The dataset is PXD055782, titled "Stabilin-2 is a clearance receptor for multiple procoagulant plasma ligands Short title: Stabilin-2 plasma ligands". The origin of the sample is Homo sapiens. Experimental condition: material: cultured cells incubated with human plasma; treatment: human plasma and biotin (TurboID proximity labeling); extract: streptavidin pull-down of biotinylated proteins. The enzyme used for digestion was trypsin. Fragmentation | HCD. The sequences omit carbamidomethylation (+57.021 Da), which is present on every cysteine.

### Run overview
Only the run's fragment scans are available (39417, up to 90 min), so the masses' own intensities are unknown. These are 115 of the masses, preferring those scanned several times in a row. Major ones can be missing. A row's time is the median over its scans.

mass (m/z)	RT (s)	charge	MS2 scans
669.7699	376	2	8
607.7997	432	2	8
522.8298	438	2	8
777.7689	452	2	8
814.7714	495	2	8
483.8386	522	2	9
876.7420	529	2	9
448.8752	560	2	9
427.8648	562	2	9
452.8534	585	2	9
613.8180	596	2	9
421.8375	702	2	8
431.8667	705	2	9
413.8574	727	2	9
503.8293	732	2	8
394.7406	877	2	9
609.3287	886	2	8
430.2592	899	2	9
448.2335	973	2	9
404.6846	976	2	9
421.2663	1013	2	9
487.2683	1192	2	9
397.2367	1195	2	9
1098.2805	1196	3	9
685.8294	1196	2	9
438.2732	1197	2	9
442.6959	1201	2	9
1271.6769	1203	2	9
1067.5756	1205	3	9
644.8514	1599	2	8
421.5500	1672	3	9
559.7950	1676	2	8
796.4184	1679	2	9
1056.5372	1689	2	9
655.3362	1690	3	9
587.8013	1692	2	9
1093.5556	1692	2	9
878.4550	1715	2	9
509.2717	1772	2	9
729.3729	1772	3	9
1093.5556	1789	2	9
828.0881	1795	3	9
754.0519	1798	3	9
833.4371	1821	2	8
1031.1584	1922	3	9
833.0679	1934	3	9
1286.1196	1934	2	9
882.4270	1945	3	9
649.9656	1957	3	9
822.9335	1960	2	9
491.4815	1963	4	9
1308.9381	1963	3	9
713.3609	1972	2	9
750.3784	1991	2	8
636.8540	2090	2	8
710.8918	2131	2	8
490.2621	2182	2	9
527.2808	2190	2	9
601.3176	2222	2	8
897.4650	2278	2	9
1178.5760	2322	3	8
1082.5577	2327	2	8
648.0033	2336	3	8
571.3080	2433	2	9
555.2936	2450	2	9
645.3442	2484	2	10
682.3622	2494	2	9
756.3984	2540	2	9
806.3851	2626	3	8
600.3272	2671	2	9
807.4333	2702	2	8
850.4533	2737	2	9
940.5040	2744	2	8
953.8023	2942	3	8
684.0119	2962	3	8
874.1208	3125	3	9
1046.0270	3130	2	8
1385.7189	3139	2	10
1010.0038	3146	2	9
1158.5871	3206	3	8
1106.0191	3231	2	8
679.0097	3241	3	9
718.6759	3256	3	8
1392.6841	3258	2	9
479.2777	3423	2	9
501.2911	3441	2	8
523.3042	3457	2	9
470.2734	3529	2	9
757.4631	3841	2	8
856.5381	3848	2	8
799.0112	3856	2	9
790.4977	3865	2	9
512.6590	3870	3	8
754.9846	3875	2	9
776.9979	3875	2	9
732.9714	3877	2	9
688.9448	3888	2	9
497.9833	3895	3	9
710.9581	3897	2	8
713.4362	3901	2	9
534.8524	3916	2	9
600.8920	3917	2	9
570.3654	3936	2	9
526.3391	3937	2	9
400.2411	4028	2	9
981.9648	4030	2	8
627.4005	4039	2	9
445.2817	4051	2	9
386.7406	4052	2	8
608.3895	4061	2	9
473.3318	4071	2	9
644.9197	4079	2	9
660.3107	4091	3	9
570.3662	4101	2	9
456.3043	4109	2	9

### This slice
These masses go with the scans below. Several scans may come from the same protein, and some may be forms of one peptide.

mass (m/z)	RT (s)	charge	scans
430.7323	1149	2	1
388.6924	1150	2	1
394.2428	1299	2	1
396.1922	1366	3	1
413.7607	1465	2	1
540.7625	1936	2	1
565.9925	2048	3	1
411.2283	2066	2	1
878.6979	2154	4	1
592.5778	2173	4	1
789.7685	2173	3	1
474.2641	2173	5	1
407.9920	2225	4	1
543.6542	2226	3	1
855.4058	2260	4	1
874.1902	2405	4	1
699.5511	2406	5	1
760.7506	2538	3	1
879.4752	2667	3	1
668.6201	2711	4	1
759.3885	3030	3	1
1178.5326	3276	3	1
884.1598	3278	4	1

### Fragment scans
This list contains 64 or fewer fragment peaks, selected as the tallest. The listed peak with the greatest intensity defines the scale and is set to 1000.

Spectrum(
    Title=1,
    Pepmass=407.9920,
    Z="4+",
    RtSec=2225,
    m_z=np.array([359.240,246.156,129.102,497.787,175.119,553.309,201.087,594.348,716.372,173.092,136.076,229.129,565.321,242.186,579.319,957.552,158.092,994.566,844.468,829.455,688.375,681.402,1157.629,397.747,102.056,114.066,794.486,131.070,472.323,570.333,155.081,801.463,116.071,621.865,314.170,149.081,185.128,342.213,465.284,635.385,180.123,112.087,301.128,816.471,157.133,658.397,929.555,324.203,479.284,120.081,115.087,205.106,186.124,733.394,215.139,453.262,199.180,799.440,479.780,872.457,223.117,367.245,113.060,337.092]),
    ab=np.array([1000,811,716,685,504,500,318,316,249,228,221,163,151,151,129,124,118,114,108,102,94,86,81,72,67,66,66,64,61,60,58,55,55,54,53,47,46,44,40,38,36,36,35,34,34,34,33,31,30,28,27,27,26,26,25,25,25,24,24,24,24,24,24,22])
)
Top hit: AELKPLRADYLIAR
Match confidence: 99%
Identified fragments: y3+ = 359.240, y2+ = 246.156, b9++ = 497.787, y1+ = 175.119, int. PLRAD = 553.309, b2+ = 201.087, y10++ = 594.348, int. PLRADY = 716.372, a2+ = 173.092, Imm-Y = 136.076, y2-NH3+ = 229.129, int. LK = 242.186, b10++ = 579.319, y1-NH3+ = 158.092, b9+ = 994.566, b10+ = 1157.629, Imm-E = 102.056, y4+ = 472.323, b3+ = 314.170, int. IA = 185.128, y3-NH3+ = 342.213, y5+ = 635.385, y3++ = 180.123, Imm-R-NH3 = 112.087, int. IA-CO = 157.133, y11++ = 658.397, y6-NH3+ = 733.394, int. PLR = 367.245

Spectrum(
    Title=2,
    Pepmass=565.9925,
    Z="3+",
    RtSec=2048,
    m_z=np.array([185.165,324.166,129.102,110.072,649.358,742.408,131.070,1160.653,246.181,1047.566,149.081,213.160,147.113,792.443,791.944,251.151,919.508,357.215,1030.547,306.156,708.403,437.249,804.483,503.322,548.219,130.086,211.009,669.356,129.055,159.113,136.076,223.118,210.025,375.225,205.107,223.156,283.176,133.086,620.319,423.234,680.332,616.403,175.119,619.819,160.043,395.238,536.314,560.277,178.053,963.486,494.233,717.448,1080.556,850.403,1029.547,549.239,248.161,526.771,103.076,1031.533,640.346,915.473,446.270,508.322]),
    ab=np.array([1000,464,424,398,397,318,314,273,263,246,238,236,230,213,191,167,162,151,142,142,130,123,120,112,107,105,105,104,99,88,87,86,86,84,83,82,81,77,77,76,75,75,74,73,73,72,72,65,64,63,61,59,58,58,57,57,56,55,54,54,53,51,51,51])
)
Top hit: IVSVHLQDSTLKEVK
Match confidence: 99%
Identified fragments: a2+ = 185.165, int. SVH = 324.166, y1-H2O+ = 129.102, Imm-H = 110.072, y11++ = 649.358, y13++ = 742.408, y10+ = 1160.653, y2+ = 246.181, y9+ = 1047.566, b2+ = 213.160, y1+ = 147.113, y14++ isotope = 792.443, y14++ = 791.944, int. HL = 251.151, y8+ = 919.508, y3-H2O+ = 357.215, y9-NH3+ = 1030.547, int. SVH-H2O = 306.156, int. SVHL = 437.249, y7+ = 804.483, y4+ = 503.322, y1-NH3+ = 130.086, y3+ = 375.225, int. HL-CO = 223.156, int. VSVH = 423.234, y5+ = 616.403, b5+ = 536.314, int. HLQD = 494.233, y6+ = 717.448, y9-H2O+ = 1029.547, y11-H2O++ = 640.346, a5+ = 508.322

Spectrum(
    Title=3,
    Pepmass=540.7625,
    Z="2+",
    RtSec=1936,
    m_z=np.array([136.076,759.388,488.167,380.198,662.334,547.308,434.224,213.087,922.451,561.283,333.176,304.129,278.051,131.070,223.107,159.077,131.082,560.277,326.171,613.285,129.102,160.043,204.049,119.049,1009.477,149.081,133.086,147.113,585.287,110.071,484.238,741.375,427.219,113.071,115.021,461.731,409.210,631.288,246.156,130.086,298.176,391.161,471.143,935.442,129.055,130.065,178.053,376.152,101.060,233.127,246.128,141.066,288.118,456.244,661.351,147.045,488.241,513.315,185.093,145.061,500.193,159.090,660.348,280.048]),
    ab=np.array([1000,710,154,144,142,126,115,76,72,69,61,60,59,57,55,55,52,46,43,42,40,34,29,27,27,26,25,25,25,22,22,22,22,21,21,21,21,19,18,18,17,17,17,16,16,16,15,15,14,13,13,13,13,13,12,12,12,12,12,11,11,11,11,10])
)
Top hit: ASYPDITGEK
Match confidence: 99%
Identified fragments: Imm-Y = 136.076, y7+ = 759.388, y7++ = 380.198, y6+ = 662.334, y5+ = 547.308, y4+ = 434.224, int. PD = 213.087, y8+ = 922.451, y3+ = 333.176, b3-H2O+ = 304.129, b2+ = 159.077, a2+ = 131.082, int. PDI = 326.171, int. PDITGE = 613.285, y1-H2O+ = 129.102, y9+ = 1009.477, y1+ = 147.113, int. PDITG = 484.238, y7-H2O+ = 741.375, int. PDIT = 427.219, y8++ = 461.731, y1-NH3+ = 130.086, int. YPD = 376.152, b2-H2O+ = 141.066, int. TGE = 288.118, int. PD-CO = 185.093

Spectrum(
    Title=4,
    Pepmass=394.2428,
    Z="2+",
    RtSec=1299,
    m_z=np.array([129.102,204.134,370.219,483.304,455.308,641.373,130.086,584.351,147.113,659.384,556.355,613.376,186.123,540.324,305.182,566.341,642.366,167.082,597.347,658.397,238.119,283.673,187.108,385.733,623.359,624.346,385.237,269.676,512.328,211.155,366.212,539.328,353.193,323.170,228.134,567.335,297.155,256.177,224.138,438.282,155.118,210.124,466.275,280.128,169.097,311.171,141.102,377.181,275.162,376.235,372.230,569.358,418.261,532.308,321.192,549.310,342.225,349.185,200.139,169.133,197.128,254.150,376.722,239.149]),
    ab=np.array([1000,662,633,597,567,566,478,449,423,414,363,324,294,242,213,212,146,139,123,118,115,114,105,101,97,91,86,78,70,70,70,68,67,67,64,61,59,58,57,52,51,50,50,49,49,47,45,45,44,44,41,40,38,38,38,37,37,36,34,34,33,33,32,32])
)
Top hit: RVNLTGK
Match confidence: 99%
Identified fragments: y1-H2O+ = 129.102, y2+ = 204.134, b3+ = 370.219, b4+ = 483.304, a4+ = 455.308, b6+ = 641.373, y1-NH3+ = 130.086, b5+ = 584.351, y1+ = 147.113, a5+ = 556.355, a6+ = 613.376, y2-H2O+ = 186.123, y3+ = 305.182, b5-H2O+ = 566.341, b5-H2O++ = 283.673, y2-NH3+ = 187.108, parent-NH3++ = 385.733, b6-H2O+ = 623.359, b6-NH3+ = 624.346, parent-H2O++ = 385.237, b3-NH3+ = 353.193, int. NL = 228.134, b2+ = 256.177, b4-NH3+ = 466.275, y5+ = 532.308, b6++ = 321.192, a3+ = 342.225, int. NL-CO = 200.139, b2-NH3+ = 239.149

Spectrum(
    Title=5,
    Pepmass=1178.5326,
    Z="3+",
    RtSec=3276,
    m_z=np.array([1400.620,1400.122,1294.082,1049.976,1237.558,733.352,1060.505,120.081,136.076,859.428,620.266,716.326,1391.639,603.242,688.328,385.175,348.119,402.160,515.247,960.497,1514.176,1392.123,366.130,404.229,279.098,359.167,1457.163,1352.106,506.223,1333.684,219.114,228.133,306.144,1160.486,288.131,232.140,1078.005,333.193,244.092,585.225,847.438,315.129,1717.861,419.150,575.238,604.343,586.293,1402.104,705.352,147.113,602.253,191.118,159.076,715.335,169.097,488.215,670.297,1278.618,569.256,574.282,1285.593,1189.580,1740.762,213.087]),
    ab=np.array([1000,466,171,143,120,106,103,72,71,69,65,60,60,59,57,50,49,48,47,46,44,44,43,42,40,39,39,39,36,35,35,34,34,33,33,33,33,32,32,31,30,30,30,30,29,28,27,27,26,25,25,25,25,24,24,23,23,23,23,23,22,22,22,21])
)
Top hit: FASAENIPDLPYDYSSSLESVADETSPEREGR as its M+2 isotope
Match confidence: 90%
Identified fragments: y25++ isotope = 1400.620, y25++ = 1400.122, y23++ = 1294.082, y19++ = 1049.976, y22++ = 1237.558, b7+ = 733.352, y9+ = 1060.505, Imm-F = 120.081, Imm-Y = 136.076, b6+ = 620.266, b7-NH3+ = 716.326, y25-NH3++ = 1391.639, b6-NH3+ = 603.242, int. DYS-H2O = 348.119, int. SAEN = 402.160, int. DYS = 366.130, int. YD = 279.098, b4-H2O+ = 359.167, b5+ = 506.223, b2+ = 219.114, int. NI = 228.133, b3+ = 306.144, b3-H2O+ = 288.131, y2+ = 232.140, int. EN = 244.092, int. AEN = 315.129, a7+ = 705.352, b6-H2O+ = 602.253, a2+ = 191.118, int. AS = 159.076, b7-H2O+ = 715.335, b5-H2O+ = 488.215, y23-NH3++ = 1285.593, int. PD = 213.087

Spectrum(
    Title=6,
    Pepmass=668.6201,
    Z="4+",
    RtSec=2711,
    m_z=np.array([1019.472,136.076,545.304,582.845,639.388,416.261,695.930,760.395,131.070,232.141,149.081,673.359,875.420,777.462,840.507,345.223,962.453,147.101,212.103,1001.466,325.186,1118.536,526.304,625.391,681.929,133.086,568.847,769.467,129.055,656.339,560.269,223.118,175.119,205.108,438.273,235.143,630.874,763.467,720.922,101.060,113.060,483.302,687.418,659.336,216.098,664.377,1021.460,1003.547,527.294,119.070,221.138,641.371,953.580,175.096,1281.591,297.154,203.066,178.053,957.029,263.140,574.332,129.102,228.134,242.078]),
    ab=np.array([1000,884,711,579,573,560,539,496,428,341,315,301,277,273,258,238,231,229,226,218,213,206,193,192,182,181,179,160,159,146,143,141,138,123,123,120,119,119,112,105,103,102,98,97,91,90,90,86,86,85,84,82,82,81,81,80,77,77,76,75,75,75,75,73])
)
Top hit: RVNLTGKAPNILLYVGSDSQEALGR
Match confidence: 99%
Identified fragments: y10+ = 1019.472, Imm-Y = 136.076, y5+ = 545.304, b11++ = 582.845, b12++ = 639.388, y4+ = 416.261, b13++ = 695.930, y7+ = 760.395, y2+ = 232.141, y6+ = 673.359, y8+ = 875.420, b14++ = 777.462, b8+ = 840.507, y3+ = 345.223, y9+ = 962.453, int. PN = 212.103, y10-H2O+ = 1001.466, int. PNI = 325.186, y11+ = 1118.536, b10++ = 526.304, b7+ = 769.467, y6-NH3+ = 656.339, y1+ = 175.119, int. PNIL = 438.273, int. YV-CO = 235.143, b12-NH3++ = 630.874, b4+ = 483.302, b13-NH3++ = 687.418, int. SQ = 216.098, y5-H2O+ = 527.294, b6+ = 641.371, int. SD = 203.066, int. YV = 263.140, b11-NH3++ = 574.332, int. NL = 228.134

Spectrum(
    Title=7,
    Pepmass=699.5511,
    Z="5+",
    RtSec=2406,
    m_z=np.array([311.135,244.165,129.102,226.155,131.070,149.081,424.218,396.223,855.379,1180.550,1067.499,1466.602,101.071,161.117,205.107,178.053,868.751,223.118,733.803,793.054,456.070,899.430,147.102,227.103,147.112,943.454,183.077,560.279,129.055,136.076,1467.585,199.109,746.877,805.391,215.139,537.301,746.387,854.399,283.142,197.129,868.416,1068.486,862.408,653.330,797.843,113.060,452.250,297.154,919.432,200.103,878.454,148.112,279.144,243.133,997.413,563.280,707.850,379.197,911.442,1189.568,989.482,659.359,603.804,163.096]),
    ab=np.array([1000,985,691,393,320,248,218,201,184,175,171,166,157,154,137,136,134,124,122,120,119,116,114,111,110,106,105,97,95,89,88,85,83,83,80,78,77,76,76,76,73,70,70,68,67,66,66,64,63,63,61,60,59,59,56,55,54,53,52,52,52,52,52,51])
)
Top hit: (-17.03)-QAQILEPKPEPSLEIKPEQDGMEHVGRDDPK
Match confidence: 90%
Identified fragments: b3+ = 311.135, y2+ = 244.165, y1-H2O+ = 129.102, y2-H2O+ = 226.155, b4+ = 424.218, a4+ = 396.223, y15++ = 855.379, y21-NH3++ = 1180.550, Imm-Q = 101.071, y23+++ isotope = 868.751, y21+++ = 793.054, y1+ = 147.112, y25+++ = 943.454, b2+ = 183.077, b5+ = 537.301, a3+ = 283.142, y23+++ = 868.416, y14-H2O++ = 797.843, int. EPKP = 452.250, y16++ = 919.432

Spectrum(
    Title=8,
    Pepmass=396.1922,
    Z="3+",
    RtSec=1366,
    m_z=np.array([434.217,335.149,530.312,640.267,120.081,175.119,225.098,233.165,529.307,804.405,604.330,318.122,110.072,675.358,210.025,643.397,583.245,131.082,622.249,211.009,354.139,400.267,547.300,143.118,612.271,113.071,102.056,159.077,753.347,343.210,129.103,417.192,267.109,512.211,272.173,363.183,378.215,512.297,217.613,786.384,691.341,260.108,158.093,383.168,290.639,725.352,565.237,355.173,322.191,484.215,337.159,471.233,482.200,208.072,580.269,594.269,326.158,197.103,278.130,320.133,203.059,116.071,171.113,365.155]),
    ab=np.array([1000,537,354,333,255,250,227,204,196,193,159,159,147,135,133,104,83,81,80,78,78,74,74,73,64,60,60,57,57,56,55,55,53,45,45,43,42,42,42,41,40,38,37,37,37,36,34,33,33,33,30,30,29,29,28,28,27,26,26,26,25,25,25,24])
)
Top hit: GTSHEAGIVCR
Match confidence: 99%
Identified fragments: y3+ = 434.217, y2+ = 335.149, b7+ = 640.267, y1+ = 175.119, int. SH = 225.098, y7+ = 804.405, y5+ = 604.330, y2-NH3+ = 318.122, Imm-H = 110.072, y6+ = 675.358, b6+ = 583.245, a2+ = 131.082, b7-H2O+ = 622.249, int. SHE = 354.139, y4+ = 547.300, int. GI-CO = 143.118, a7+ = 612.271, Imm-E = 102.056, b2+ = 159.077, b8+ = 753.347, y3-NH3+ = 417.192, int. HE = 267.109, b5+ = 512.211, y3++ = 217.613, y7-H2O+ = 786.384, int. VC = 260.108, y1-NH3+ = 158.093, b4+ = 383.168, a8+ = 725.352, b6-H2O+ = 565.237, a4+ = 355.173, a5+ = 484.215, y8++ = 471.233, int. SH-CO = 197.103, int. GI = 171.113, b4-H2O+ = 365.155

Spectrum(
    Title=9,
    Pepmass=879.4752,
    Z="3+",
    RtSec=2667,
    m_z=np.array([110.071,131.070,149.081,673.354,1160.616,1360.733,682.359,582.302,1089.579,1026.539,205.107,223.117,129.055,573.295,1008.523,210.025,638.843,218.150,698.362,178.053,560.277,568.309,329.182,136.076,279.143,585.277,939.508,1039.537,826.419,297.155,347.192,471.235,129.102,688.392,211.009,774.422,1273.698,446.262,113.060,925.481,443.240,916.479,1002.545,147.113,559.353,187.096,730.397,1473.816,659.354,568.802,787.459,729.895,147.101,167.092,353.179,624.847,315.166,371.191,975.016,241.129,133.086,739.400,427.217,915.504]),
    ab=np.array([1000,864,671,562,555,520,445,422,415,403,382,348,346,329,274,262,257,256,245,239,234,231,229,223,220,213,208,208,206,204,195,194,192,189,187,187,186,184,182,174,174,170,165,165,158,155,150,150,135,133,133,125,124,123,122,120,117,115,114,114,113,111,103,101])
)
Top hit: YGLHNIQISHLSIASSQVELVEAK
Match confidence: 99%
Identified fragments: Imm-H = 110.071, b12-H2O++ = 673.354, y11+ = 1160.616, y13+ = 1360.733, b12++ = 682.359, b10++ = 582.302, y10+ = 1089.579, b9+ = 1026.539, b10-H2O++ = 573.295, b9-H2O+ = 1008.523, b11++ = 638.843, y2+ = 218.150, b6+ = 698.362, y3-H2O+ = 329.182, Imm-Y = 136.076, b5+ = 585.277, b8+ = 939.508, b19++ = 1039.537, b7+ = 826.419, int. SQV-H2O = 297.155, y3+ = 347.192, b4+ = 471.235, y1-H2O+ = 129.102, y6+ = 688.392, b14++ = 774.422, y12+ = 1273.698, y4+ = 446.262, b17++ = 925.481, a4+ = 443.240, b17-H2O++ = 916.479, y9+ = 1002.545, y1+ = 147.113, b13-NH3++ = 730.397, y14+ = 1473.816, y7+ = 787.459, b13-H2O++ = 729.895, int. SQV = 315.166, b18++ = 975.016

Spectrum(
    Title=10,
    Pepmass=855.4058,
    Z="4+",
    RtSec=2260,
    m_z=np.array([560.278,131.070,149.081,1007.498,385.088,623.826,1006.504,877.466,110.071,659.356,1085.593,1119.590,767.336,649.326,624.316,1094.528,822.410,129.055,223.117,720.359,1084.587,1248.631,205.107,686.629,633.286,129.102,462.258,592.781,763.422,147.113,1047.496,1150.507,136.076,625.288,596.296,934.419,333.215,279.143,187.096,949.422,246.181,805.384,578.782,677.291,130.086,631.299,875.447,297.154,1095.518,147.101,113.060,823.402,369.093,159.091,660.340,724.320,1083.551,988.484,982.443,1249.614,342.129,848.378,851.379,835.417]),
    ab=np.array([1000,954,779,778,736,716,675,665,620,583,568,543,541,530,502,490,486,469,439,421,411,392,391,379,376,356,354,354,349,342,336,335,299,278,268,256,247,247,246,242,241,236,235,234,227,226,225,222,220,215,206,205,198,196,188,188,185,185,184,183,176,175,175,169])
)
Top hit: GGGPVEHYHLHLSSCHECLELENSTIESVK
Match confidence: 90%
Identified fragments: y9+ isotope = 1007.498, y9+ = 1006.504, y8+ = 877.466, Imm-H = 110.071, y6-NH3+ = 659.356, y10+ = 1119.590, b20+++ = 767.336, b12++ = 649.326, y4-NH3++ = 223.117, y11+ = 1248.631, b18+++ = 686.629, b17+++ = 633.286, y1-H2O+ = 129.102, y4+ = 462.258, b11++ = 592.781, y7+ = 763.422, y1+ = 147.113, b10+ = 1047.496, b20++ = 1150.507, Imm-Y = 136.076, b9+ = 934.419, y3+ = 333.215, b17++ = 949.422, y2+ = 246.181, y1-NH3+ = 130.086, b19+++ = 724.320, y9-H2O+ = 988.484

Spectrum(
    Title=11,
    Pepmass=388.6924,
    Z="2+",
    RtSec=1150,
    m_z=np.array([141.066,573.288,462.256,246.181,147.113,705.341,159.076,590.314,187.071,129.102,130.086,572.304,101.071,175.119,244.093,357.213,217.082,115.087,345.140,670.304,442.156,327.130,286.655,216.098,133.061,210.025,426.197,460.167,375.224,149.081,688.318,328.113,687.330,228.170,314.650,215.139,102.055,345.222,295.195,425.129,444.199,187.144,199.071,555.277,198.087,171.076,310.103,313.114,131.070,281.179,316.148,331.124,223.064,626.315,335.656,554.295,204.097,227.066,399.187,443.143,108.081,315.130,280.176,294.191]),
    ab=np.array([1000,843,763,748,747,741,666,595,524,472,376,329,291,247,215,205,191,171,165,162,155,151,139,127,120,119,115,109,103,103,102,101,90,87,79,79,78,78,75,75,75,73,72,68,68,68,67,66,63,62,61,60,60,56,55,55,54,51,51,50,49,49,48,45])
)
Top hit: ADQSEVK
Match confidence: 99%
Identified fragments: y5-NH3+ = 573.288, y4+ = 462.256, y2+ = 246.181, y1+ = 147.113, y6+ = 705.341, a2+ = 159.076, y5+ = 590.314, b2+ = 187.071, y1-H2O+ = 129.102, y1-NH3+ = 130.086, y5-H2O+ = 572.304, Imm-Q = 101.071, int. DQ = 244.093, y3-H2O+ = 357.213, int. SE = 217.082, int. QSE = 345.140, int. QSE-H2O = 327.130, y5-H2O++ = 286.655, int. QS = 216.098, int. DQSE = 460.167, y3+ = 375.224, y6-NH3+ = 688.318, y6-H2O+ = 687.330, y2-H2O+ = 228.170, Imm-E = 102.055, int. SE-H2O = 199.071, int. QS-H2O = 198.087, int. DQS-H2O = 313.114, int. SEV = 316.148, int. DQS = 331.124, b3+ = 315.130

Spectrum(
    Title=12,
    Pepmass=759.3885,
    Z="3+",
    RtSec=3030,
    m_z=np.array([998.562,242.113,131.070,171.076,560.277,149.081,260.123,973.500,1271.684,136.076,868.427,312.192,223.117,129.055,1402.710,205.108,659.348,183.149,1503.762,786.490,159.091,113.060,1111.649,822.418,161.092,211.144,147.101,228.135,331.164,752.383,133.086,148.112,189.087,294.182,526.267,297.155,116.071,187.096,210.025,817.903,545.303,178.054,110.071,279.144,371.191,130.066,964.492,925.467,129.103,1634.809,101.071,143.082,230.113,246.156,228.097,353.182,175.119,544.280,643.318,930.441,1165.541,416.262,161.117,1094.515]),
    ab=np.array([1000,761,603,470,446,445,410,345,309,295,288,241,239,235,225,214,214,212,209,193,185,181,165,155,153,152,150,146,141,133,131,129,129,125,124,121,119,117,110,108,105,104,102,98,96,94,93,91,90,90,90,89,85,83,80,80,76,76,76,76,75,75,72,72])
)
Top hit: STAAPLTMTMCLPDLKEIQR
Match confidence: 99%
Identified fragments: y8+ = 998.562, b3-H2O+ = 242.113, b2-H2O+ = 171.076, b3+ = 260.123, y16++ = 973.500, y10+ = 1271.684, y14++ = 868.427, int. PLT = 312.192, y11+ = 1402.710, int. PL-CO = 183.149, y12+ = 1503.762, y6+ = 786.490, y9+ = 1111.649, a2+ = 161.092, int. PL = 211.144, b4+ = 331.164, y12++ = 752.383, b2+ = 189.087, int. PLT-H2O = 294.182, y13++ = 817.903, y4+ = 545.303, int. EIQ = 371.191, y16-H2O++ = 964.492, y13+ = 1634.809, Imm-Q = 101.071, int. AA = 143.082, int. EIQ-H2O = 353.182, y1+ = 175.119, int. PLTMT = 544.280, y3+ = 416.262

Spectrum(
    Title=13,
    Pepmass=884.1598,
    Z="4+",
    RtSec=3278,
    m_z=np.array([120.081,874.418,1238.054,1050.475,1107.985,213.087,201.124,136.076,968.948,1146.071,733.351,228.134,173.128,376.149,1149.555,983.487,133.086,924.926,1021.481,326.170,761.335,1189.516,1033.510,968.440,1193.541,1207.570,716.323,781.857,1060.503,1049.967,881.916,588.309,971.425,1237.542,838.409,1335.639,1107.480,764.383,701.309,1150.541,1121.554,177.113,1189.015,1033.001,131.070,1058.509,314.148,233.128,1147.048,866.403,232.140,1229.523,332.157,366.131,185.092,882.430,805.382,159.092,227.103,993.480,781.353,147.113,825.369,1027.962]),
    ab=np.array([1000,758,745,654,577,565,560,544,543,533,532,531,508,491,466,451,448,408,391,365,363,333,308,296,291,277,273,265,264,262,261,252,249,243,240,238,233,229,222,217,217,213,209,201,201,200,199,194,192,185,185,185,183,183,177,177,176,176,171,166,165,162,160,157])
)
Top hit: FASAENIPDLPYDYSSSLESVADETSPEREGR as its M+2 isotope
Match confidence: 90%
Identified fragments: Imm-F = 120.081, y22++ isotope = 1238.054, y19++ isotope = 1050.475, y20++ isotope = 1107.985, Imm-Y = 136.076, y18++ isotope = 968.948, b7+ = 733.351, int. PYD = 376.149, y17++ = 924.926, int. IPD = 326.170, y21++ isotope = 1189.516, y18++ = 968.440, b7-NH3+ = 716.323, y14++ isotope = 781.857, y9+ = 1060.503, y19++ = 1049.967, y22++ = 1237.542, y20++ = 1107.480, int. PDLPYD = 701.309, y21++ = 1189.015, b10+ = 1058.509, y2+ = 232.140, y11-NH3+ = 1229.523, y14++ = 781.353, y22+++ = 825.369

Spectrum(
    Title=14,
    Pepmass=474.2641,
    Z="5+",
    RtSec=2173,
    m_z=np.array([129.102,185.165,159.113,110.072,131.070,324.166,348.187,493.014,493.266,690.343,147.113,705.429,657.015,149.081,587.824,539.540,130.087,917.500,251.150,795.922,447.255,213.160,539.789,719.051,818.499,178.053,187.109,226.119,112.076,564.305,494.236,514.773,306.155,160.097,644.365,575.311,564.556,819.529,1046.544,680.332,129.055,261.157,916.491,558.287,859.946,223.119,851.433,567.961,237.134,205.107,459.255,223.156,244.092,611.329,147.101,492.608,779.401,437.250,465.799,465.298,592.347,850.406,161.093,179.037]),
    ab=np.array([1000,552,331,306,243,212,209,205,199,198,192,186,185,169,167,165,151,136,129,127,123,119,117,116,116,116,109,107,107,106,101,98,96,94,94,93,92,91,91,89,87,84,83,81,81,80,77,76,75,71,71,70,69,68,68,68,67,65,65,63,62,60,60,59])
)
Compared with scan 2, this peptide measures about 671.33 Da heavier. Recurring here: that scan's b2+ and y1+. Moved by the same mass: that scan's y2+ to 917.500 (y8+ here), y3+ to 1046.544 (y9+ here).
Top hit: IVSVHLQDSTLKEVKDQVSNK
Match confidence: 99%
Identified fragments: y1-H2O+ = 129.102, a2+ = 185.165, int. VS-CO = 159.113, Imm-H = 110.072, int. SVH = 324.166, y3+ = 348.187, y6+ = 690.343, y1+ = 147.113, y17+++ = 657.015, y10++ = 587.824, y1-NH3+ = 130.087, y8+ = 917.500, int. HL = 251.150, y14++ = 795.922, y4+ = 447.255, b2+ = 213.160, y19+++ = 719.051, int. VS = 187.109, int. HLQD = 494.236, y9-H2O++ = 514.773, int. SVH-H2O = 306.155, y11++ = 644.365, y5+ = 575.311, y9+ = 1046.544, y2+ = 261.157, y16++ = 916.491, y5-NH3+ = 558.287, y15++ = 859.946, y15-NH3++ = 851.433, int. VH = 237.134, y8++ = 459.255, int. HL-CO = 223.156, int. QD = 244.092, y16+++ = 611.329, y13+++ = 492.608, int. SVHL = 437.250

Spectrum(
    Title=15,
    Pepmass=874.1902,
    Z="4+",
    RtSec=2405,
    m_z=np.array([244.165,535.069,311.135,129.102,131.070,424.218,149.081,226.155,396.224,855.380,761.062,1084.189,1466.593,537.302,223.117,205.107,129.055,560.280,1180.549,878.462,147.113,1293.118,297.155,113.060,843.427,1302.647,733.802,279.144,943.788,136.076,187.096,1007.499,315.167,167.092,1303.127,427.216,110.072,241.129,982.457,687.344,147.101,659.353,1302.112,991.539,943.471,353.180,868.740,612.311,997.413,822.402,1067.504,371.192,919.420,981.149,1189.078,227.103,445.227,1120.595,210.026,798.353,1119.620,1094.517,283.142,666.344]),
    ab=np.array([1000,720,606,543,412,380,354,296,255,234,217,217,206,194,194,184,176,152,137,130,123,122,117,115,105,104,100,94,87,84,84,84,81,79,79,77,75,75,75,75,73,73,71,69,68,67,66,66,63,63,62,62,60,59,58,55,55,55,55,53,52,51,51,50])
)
Same neutral mass as scan 7, in a different charge state and at about the same time. Recurring here: scan 7's b3+, b4+, b5+, y1+, y2+, y15++, y16++ and y25+++.
Top hit: (-17.03)-QAQILEPKPEPSLEIKPEQDGMEHVGRDDPK
Match confidence: 90%
Identified fragments: y2+ = 244.165, b3+ = 311.135, y1-H2O+ = 129.102, b4+ = 424.218, y2-H2O+ = 226.155, a4+ = 396.224, y15++ = 855.380, b29+++ = 1084.189, b5+ = 537.302, y21-NH3++ = 1180.549, y1+ = 147.113, y23-H2O++ = 1293.118, b27+++ = 1007.499, int. EPSL = 427.216, Imm-H = 110.072, y6+ = 687.344, y23++ = 1302.112, y25+++ = 943.471, y5-H2O+ = 612.311, y16++ = 919.420, y21++ = 1189.078, y14-NH3++ = 798.353, a3+ = 283.142, b6+ = 666.344

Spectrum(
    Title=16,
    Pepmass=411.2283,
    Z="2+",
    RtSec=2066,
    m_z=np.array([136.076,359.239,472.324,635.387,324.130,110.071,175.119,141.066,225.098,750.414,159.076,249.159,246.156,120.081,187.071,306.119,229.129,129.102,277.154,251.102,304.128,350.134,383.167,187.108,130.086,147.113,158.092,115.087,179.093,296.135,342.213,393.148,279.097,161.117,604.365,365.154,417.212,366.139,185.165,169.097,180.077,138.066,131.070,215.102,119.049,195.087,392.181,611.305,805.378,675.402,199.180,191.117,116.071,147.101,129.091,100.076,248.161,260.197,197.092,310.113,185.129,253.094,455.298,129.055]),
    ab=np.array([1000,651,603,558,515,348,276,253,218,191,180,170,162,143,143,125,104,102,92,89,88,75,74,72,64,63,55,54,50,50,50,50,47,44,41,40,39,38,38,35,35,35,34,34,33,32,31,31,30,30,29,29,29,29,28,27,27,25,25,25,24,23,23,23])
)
Compared with scan 1, the neutral mass is about 807.50 Da lighter. The peaks in common include scan 1's y1+, y2+, y3+, y4+ and y5+. Shifted by that mass: scan 1's b9+ to 187.071 (b2+ here), b10+ to 350.134 (b3+ here).
Top hit: ADYLIAR
Match confidence: 99%
Identified fragments: Imm-Y = 136.076, y3+ = 359.239, y4+ = 472.324, y5+ = 635.387, y1+ = 175.119, y6+ = 750.414, a2+ = 159.076, int. YL-CO = 249.159, y2+ = 246.156, b2+ = 187.071, y2-NH3+ = 229.129, int. YL = 277.154, int. DY-CO = 251.102, b3+ = 350.134, y1-NH3+ = 158.092, y3-NH3+ = 342.213, int. DY = 279.097, int. DYL = 392.181, int. IA = 185.129, y4-NH3+ = 455.298

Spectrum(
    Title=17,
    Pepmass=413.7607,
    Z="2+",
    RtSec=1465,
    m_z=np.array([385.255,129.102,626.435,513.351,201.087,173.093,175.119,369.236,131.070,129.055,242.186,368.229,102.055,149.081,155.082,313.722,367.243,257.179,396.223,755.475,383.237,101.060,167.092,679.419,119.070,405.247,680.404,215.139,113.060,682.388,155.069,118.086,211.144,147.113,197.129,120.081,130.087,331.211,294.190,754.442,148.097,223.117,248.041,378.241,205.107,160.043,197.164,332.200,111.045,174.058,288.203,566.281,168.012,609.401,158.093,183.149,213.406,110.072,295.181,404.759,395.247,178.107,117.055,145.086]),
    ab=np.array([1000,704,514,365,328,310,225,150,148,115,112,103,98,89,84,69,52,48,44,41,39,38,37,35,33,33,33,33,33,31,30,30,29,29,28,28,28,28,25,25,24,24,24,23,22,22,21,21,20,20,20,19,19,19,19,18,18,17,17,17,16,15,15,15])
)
Against scan 1, the neutral mass is about 802.43 Da lighter. The peaks in common include that scan's b2+ and y1+. Shifted by that mass, divided by the ion's charge: scan 1's y11++ to 257.179 (y4++ here).
Top hit: AELKPLR
Match confidence: 99%
Identified fragments: y3+ = 385.255, y5+ = 626.435, y4+ = 513.351, b2+ = 201.087, a2+ = 173.093, y1+ = 175.119, y6-H2O++ = 369.236, int. LK = 242.186, y3-NH3+ = 368.229, Imm-E = 102.055, y5++ = 313.722, y3-H2O+ = 367.243, y4++ = 257.179, y6+ = 755.475, parent-NH3++ = 405.247, int. PL = 211.144, y6++ = 378.241, y2+ = 288.203, y1-NH3+ = 158.093, int. PL-CO = 183.149, parent-H2O++ = 404.759

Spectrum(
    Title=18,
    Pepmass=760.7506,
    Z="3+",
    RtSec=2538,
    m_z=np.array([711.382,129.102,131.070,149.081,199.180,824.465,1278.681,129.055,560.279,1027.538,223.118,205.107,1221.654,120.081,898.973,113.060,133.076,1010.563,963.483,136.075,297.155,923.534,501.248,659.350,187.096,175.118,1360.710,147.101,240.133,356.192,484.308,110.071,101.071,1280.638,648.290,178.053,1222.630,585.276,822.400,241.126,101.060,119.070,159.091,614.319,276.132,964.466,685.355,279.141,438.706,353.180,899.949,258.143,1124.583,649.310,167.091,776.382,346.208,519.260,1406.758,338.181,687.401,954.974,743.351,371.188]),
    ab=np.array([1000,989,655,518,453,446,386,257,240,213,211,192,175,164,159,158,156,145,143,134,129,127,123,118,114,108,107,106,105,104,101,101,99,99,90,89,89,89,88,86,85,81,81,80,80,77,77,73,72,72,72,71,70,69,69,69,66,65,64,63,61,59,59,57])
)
Top hit: LIKEFQDKGPNSVLPLYYR
Match confidence: 99%
Identified fragments: y5+ = 711.382, a2+ = 199.180, y6+ = 824.465, y11+ = 1278.681, y17++ = 1027.538, y10+ = 1221.654, Imm-F = 120.081, y15++ = 898.973, y8+ = 1010.563, y16++ = 963.483, Imm-Y = 136.075, y7+ = 923.534, y3+ = 501.248, y1+ = 175.118, int. KE-H2O = 240.133, y5++ = 356.192, b4+ = 484.308, Imm-Q = 101.071, y4+ = 614.319, int. FQ = 276.132, y17+++ = 685.355, int. KE = 258.143, y12+ = 1406.758, y2+ = 338.181, y16-NH3++ = 954.974

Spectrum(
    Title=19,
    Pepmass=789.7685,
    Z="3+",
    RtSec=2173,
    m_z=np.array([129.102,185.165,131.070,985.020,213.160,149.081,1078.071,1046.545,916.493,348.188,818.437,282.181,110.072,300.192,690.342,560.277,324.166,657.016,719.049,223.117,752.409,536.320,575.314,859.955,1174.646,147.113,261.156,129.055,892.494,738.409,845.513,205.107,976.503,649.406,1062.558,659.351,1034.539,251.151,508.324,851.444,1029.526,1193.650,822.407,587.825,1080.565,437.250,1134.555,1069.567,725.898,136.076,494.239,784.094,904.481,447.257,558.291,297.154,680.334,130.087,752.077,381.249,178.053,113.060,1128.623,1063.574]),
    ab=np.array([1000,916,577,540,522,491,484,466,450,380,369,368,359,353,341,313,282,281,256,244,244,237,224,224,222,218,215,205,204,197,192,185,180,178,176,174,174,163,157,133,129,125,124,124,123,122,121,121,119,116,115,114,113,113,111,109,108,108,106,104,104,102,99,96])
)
Same neutral mass as scan 14, in a different charge state and at about the same time. The peaks in common include that scan's y4+, y5+, y6+, y9+, y10++, y15++, y16++ and y19+++.
Top hit: IVSVHLQDSTLKEVKDQVSNK
Match confidence: 99%
Identified fragments: y1-H2O+ = 129.102, a2+ = 185.165, y17++ = 985.020, b2+ = 213.160, y19++ = 1078.071, y9+ = 1046.545, y16++ = 916.493, y3+ = 348.188, y7+ = 818.437, b3-H2O+ = 282.181, Imm-H = 110.072, b3+ = 300.192, y6+ = 690.342, int. SVH = 324.166, y19+++ = 719.049, y20+++ isotope = 752.409, b5+ = 536.320, y5+ = 575.314, y15++ = 859.955, y10+ = 1174.646, y1+ = 147.113, y2+ = 261.156, b8+ = 892.494, y13++ = 738.409, y17-NH3++ = 976.503, b6+ = 649.406, b10-H2O+ = 1062.558, int. HL = 251.151, a5+ = 508.324, y15-NH3++ = 851.444, y9-NH3+ = 1029.526, b11+ = 1193.650, y10++ = 587.825, b10+ = 1080.565, int. SVHL = 437.250, y19-NH3++ = 1069.567, b13++ = 725.898, int. HLQD = 494.239, parent-NH3+++ = 784.094, y4+ = 447.257, y5-NH3+ = 558.291, y1-NH3+ = 130.087, y20+++ = 752.077, b4-H2O+ = 381.249

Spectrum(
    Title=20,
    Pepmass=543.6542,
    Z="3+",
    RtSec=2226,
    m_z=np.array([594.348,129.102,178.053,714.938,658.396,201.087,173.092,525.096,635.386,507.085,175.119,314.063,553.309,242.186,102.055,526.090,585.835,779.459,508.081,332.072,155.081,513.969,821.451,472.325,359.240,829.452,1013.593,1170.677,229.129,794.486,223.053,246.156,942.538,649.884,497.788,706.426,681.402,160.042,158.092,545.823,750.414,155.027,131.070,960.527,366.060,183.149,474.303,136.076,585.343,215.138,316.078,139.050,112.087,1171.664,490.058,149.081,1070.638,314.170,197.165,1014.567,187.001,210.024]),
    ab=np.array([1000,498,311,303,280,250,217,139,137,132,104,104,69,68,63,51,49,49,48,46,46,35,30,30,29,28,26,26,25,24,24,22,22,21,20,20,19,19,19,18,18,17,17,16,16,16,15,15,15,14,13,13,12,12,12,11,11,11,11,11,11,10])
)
Same neutral mass as scan 1, in a different charge state and at about the same time. The peaks in common include that scan's b9++, y1+, y2+, y3+, y4+, y5+, y10++ and y11++.
Top hit: AELKPLRADYLIAR
Match confidence: 99%
Identified fragments: y10++ = 594.348, y12++ = 714.938, y11++ = 658.396, b2+ = 201.087, a2+ = 173.092, y5+ = 635.386, y1+ = 175.119, int. PLRAD = 553.309, int. LK = 242.186, Imm-E = 102.055, y10-NH3++ = 585.835, y13++ = 779.459, y7+ = 821.451, y4+ = 472.325, y3+ = 359.240, y2-NH3+ = 229.129, y2+ = 246.156, y11-NH3++ = 649.884, b9++ = 497.788, y12-NH3++ = 706.426, y1-NH3+ = 158.092, y9++ = 545.823, y6+ = 750.414, y8-NH3+ = 960.527, Imm-Y = 136.076, y10-H2O++ = 585.343, Imm-R-NH3 = 112.087, b3+ = 314.170

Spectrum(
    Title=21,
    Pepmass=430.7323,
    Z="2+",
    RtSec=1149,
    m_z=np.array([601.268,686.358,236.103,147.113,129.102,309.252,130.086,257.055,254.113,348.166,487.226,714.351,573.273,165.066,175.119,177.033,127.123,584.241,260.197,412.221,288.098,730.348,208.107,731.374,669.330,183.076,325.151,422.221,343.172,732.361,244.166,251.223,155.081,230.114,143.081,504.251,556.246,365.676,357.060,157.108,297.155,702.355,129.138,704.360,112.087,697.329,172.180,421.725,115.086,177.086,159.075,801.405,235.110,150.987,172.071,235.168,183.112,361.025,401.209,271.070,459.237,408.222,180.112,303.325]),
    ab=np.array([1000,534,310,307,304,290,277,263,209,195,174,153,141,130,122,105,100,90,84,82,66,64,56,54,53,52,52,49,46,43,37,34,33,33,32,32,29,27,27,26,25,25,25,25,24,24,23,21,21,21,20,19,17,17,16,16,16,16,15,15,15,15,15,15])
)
Top hit: RGESGNIK
Match confidence: 99%
Identified fragments: b6+ = 601.268, a7+ = 686.358, y1+ = 147.113, y1-H2O+ = 129.102, y1-NH3+ = 130.086, b5+ = 487.226, b7+ = 714.351, a6+ = 573.273, b6-NH3+ = 584.241, y2+ = 260.197, parent-NH3++ = 422.221, b3+ = 343.172, y7+ = 704.360, Imm-R-NH3 = 112.087, b7-NH3+ = 697.329, parent-H2O++ = 421.725, b5-H2O++ = 235.110, int. GN = 172.071

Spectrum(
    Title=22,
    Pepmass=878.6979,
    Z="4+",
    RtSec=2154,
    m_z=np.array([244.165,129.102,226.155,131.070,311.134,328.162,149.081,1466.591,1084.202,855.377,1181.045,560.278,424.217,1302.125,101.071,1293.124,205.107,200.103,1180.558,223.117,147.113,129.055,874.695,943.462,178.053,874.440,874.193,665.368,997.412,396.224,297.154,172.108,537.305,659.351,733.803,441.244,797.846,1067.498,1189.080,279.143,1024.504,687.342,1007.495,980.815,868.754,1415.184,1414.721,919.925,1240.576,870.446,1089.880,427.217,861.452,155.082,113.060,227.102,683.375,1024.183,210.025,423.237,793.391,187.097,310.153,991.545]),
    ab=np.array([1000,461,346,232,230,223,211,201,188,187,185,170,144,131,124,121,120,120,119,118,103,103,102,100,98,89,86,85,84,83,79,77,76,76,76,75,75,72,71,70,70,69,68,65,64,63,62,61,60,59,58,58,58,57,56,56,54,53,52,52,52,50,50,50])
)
Top hit: QAQILEPKPEPSLEIKPEQDGMEHVGRDDPK as its M+1 isotope
Match confidence: 90%
Identified fragments: y2+ = 244.165, y1-H2O+ = 129.102, y2-H2O+ = 226.155, b3-NH3+ = 311.134, b3+ = 328.162, y15++ = 855.377, b4-NH3+ = 424.217, y23++ = 1302.125, a1+ = 101.071, y23-H2O++ = 1293.124, b2+ = 200.103, y21-NH3++ = 1180.558, y1+ = 147.113, parent-NH3++++ 2nd isotope = 874.695, y25+++ = 943.462, parent-NH3++++ isotope = 874.440, parent-NH3++++ = 874.193, b6-H2O+ = 665.368, a2+ = 172.108, b5-NH3+ = 537.305, b4+ = 441.244, y14-H2O++ = 797.846, y21++ = 1189.080, y6+ = 687.342, y25++ = 1414.721, y11+ = 1240.576, b29+++ = 1089.880, int. EPSL = 427.217, int. EP = 227.102, b6+ = 683.375, y27+++ = 1024.183, b4-H2O+ = 423.237, b3-H2O+ = 310.153

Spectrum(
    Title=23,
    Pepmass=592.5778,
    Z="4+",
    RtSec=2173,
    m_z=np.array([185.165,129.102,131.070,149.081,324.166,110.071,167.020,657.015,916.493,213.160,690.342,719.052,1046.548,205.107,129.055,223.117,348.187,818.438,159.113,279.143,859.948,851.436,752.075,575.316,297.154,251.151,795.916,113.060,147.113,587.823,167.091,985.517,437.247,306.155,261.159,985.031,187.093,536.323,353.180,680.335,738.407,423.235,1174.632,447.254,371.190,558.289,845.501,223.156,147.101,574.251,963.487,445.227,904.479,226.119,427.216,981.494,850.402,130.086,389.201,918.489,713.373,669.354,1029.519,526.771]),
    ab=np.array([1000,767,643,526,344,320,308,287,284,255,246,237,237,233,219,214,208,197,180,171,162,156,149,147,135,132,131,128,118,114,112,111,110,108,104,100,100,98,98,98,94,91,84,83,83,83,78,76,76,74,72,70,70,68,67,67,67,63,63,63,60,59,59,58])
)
Same neutral mass as scan 19, in a different charge state and at about the same time. The peaks in common include scan 19's y10+, y10++, y13++, y15++, y16++, y17++, y19+++ and y20+++.
Top hit: IVSVHLQDSTLKEVKDQVSNK
Match confidence: 99%
Identified fragments: a2+ = 185.165, y1-H2O+ = 129.102, int. SVH = 324.166, Imm-H = 110.071, y17+++ = 657.015, y16++ = 916.493, b2+ = 213.160, y6+ = 690.342, y19+++ = 719.052, y9+ = 1046.548, y3+ = 348.187, y7+ = 818.438, y15++ = 859.948, y15-NH3++ = 851.436, y20+++ = 752.075, y5+ = 575.316, int. HL = 251.151, y14++ = 795.916, y1+ = 147.113, y10++ = 587.823, int. SVH-H2O = 306.155, y2+ = 261.159, y17++ = 985.031, b5+ = 536.323, y13++ = 738.407, int. VSVH = 423.235, y10+ = 1174.632, y4+ = 447.254, y5-NH3+ = 558.289, int. HL-CO = 223.156, y1-NH3+ = 130.086, y9-NH3+ = 1029.519

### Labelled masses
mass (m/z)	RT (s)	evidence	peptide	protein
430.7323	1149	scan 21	RGESGNIK	RSRC1
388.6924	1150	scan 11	ADQSEVK	HLCS
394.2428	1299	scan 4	RVNLTGK	HLCS
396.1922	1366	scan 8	GTSHEAGIVCR	CETP
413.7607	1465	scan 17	AELKPLR	HLCS
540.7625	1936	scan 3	ASYPDITGEK	CETP
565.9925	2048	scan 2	IVSVHLQDSTLKEVK	HLCS
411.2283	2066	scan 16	ADYLIAR	HLCS
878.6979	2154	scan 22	QAQILEPKPEPSLEIKPEQDGMEHVGRDDPK as its M+1 isotope	HLCS
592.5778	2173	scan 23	IVSVHLQDSTLKEVKDQVSNK	HLCS
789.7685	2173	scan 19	IVSVHLQDSTLKEVKDQVSNK	HLCS
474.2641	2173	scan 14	IVSVHLQDSTLKEVKDQVSNK	HLCS
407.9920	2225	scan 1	AELKPLRADYLIAR	HLCS
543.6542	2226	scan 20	AELKPLRADYLIAR	HLCS
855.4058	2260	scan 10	GGGPVEHYHLHLSSCHECLELENSTIESVK	HLCS
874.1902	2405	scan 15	(-17.03)-QAQILEPKPEPSLEIKPEQDGMEHVGRDDPK	HLCS
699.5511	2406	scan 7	(-17.03)-QAQILEPKPEPSLEIKPEQDGMEHVGRDDPK	HLCS
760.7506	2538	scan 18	LIKEFQDKGPNSVLPLYYR	HLCS
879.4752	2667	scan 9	YGLHNIQISHLSIASSQVELVEAK	CETP
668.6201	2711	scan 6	RVNLTGKAPNILLYVGSDSQEALGR	HLCS
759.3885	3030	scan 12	STAAPLTMTMCLPDLKEIQR	POFUT1
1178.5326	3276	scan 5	FASAENIPDLPYDYSSSLESVADETSPEREGR as its M+2 isotope	HLCS
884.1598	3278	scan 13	FASAENIPDLPYDYSSSLESVADETSPEREGR as its M+2 isotope	HLCS

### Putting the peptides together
- Scans 1, 2, 4, 5, 6, 7, 10, 11, 13, 14, 15, 16, 17, 18, 19, 20, 22 and 23: 12 peptides of Biotin--protein ligase (HLCS, P50747). These scans cover residues 16-67, 92-178, 275-281, 626-639 and 647-665 of its 726 residues.
- Scans 3, 8 and 9: 3 peptides of Cholesteryl ester transfer protein (CETP, P11597). These scans cover residues 21-31, 55-64 and 74-97 of its 493 residues.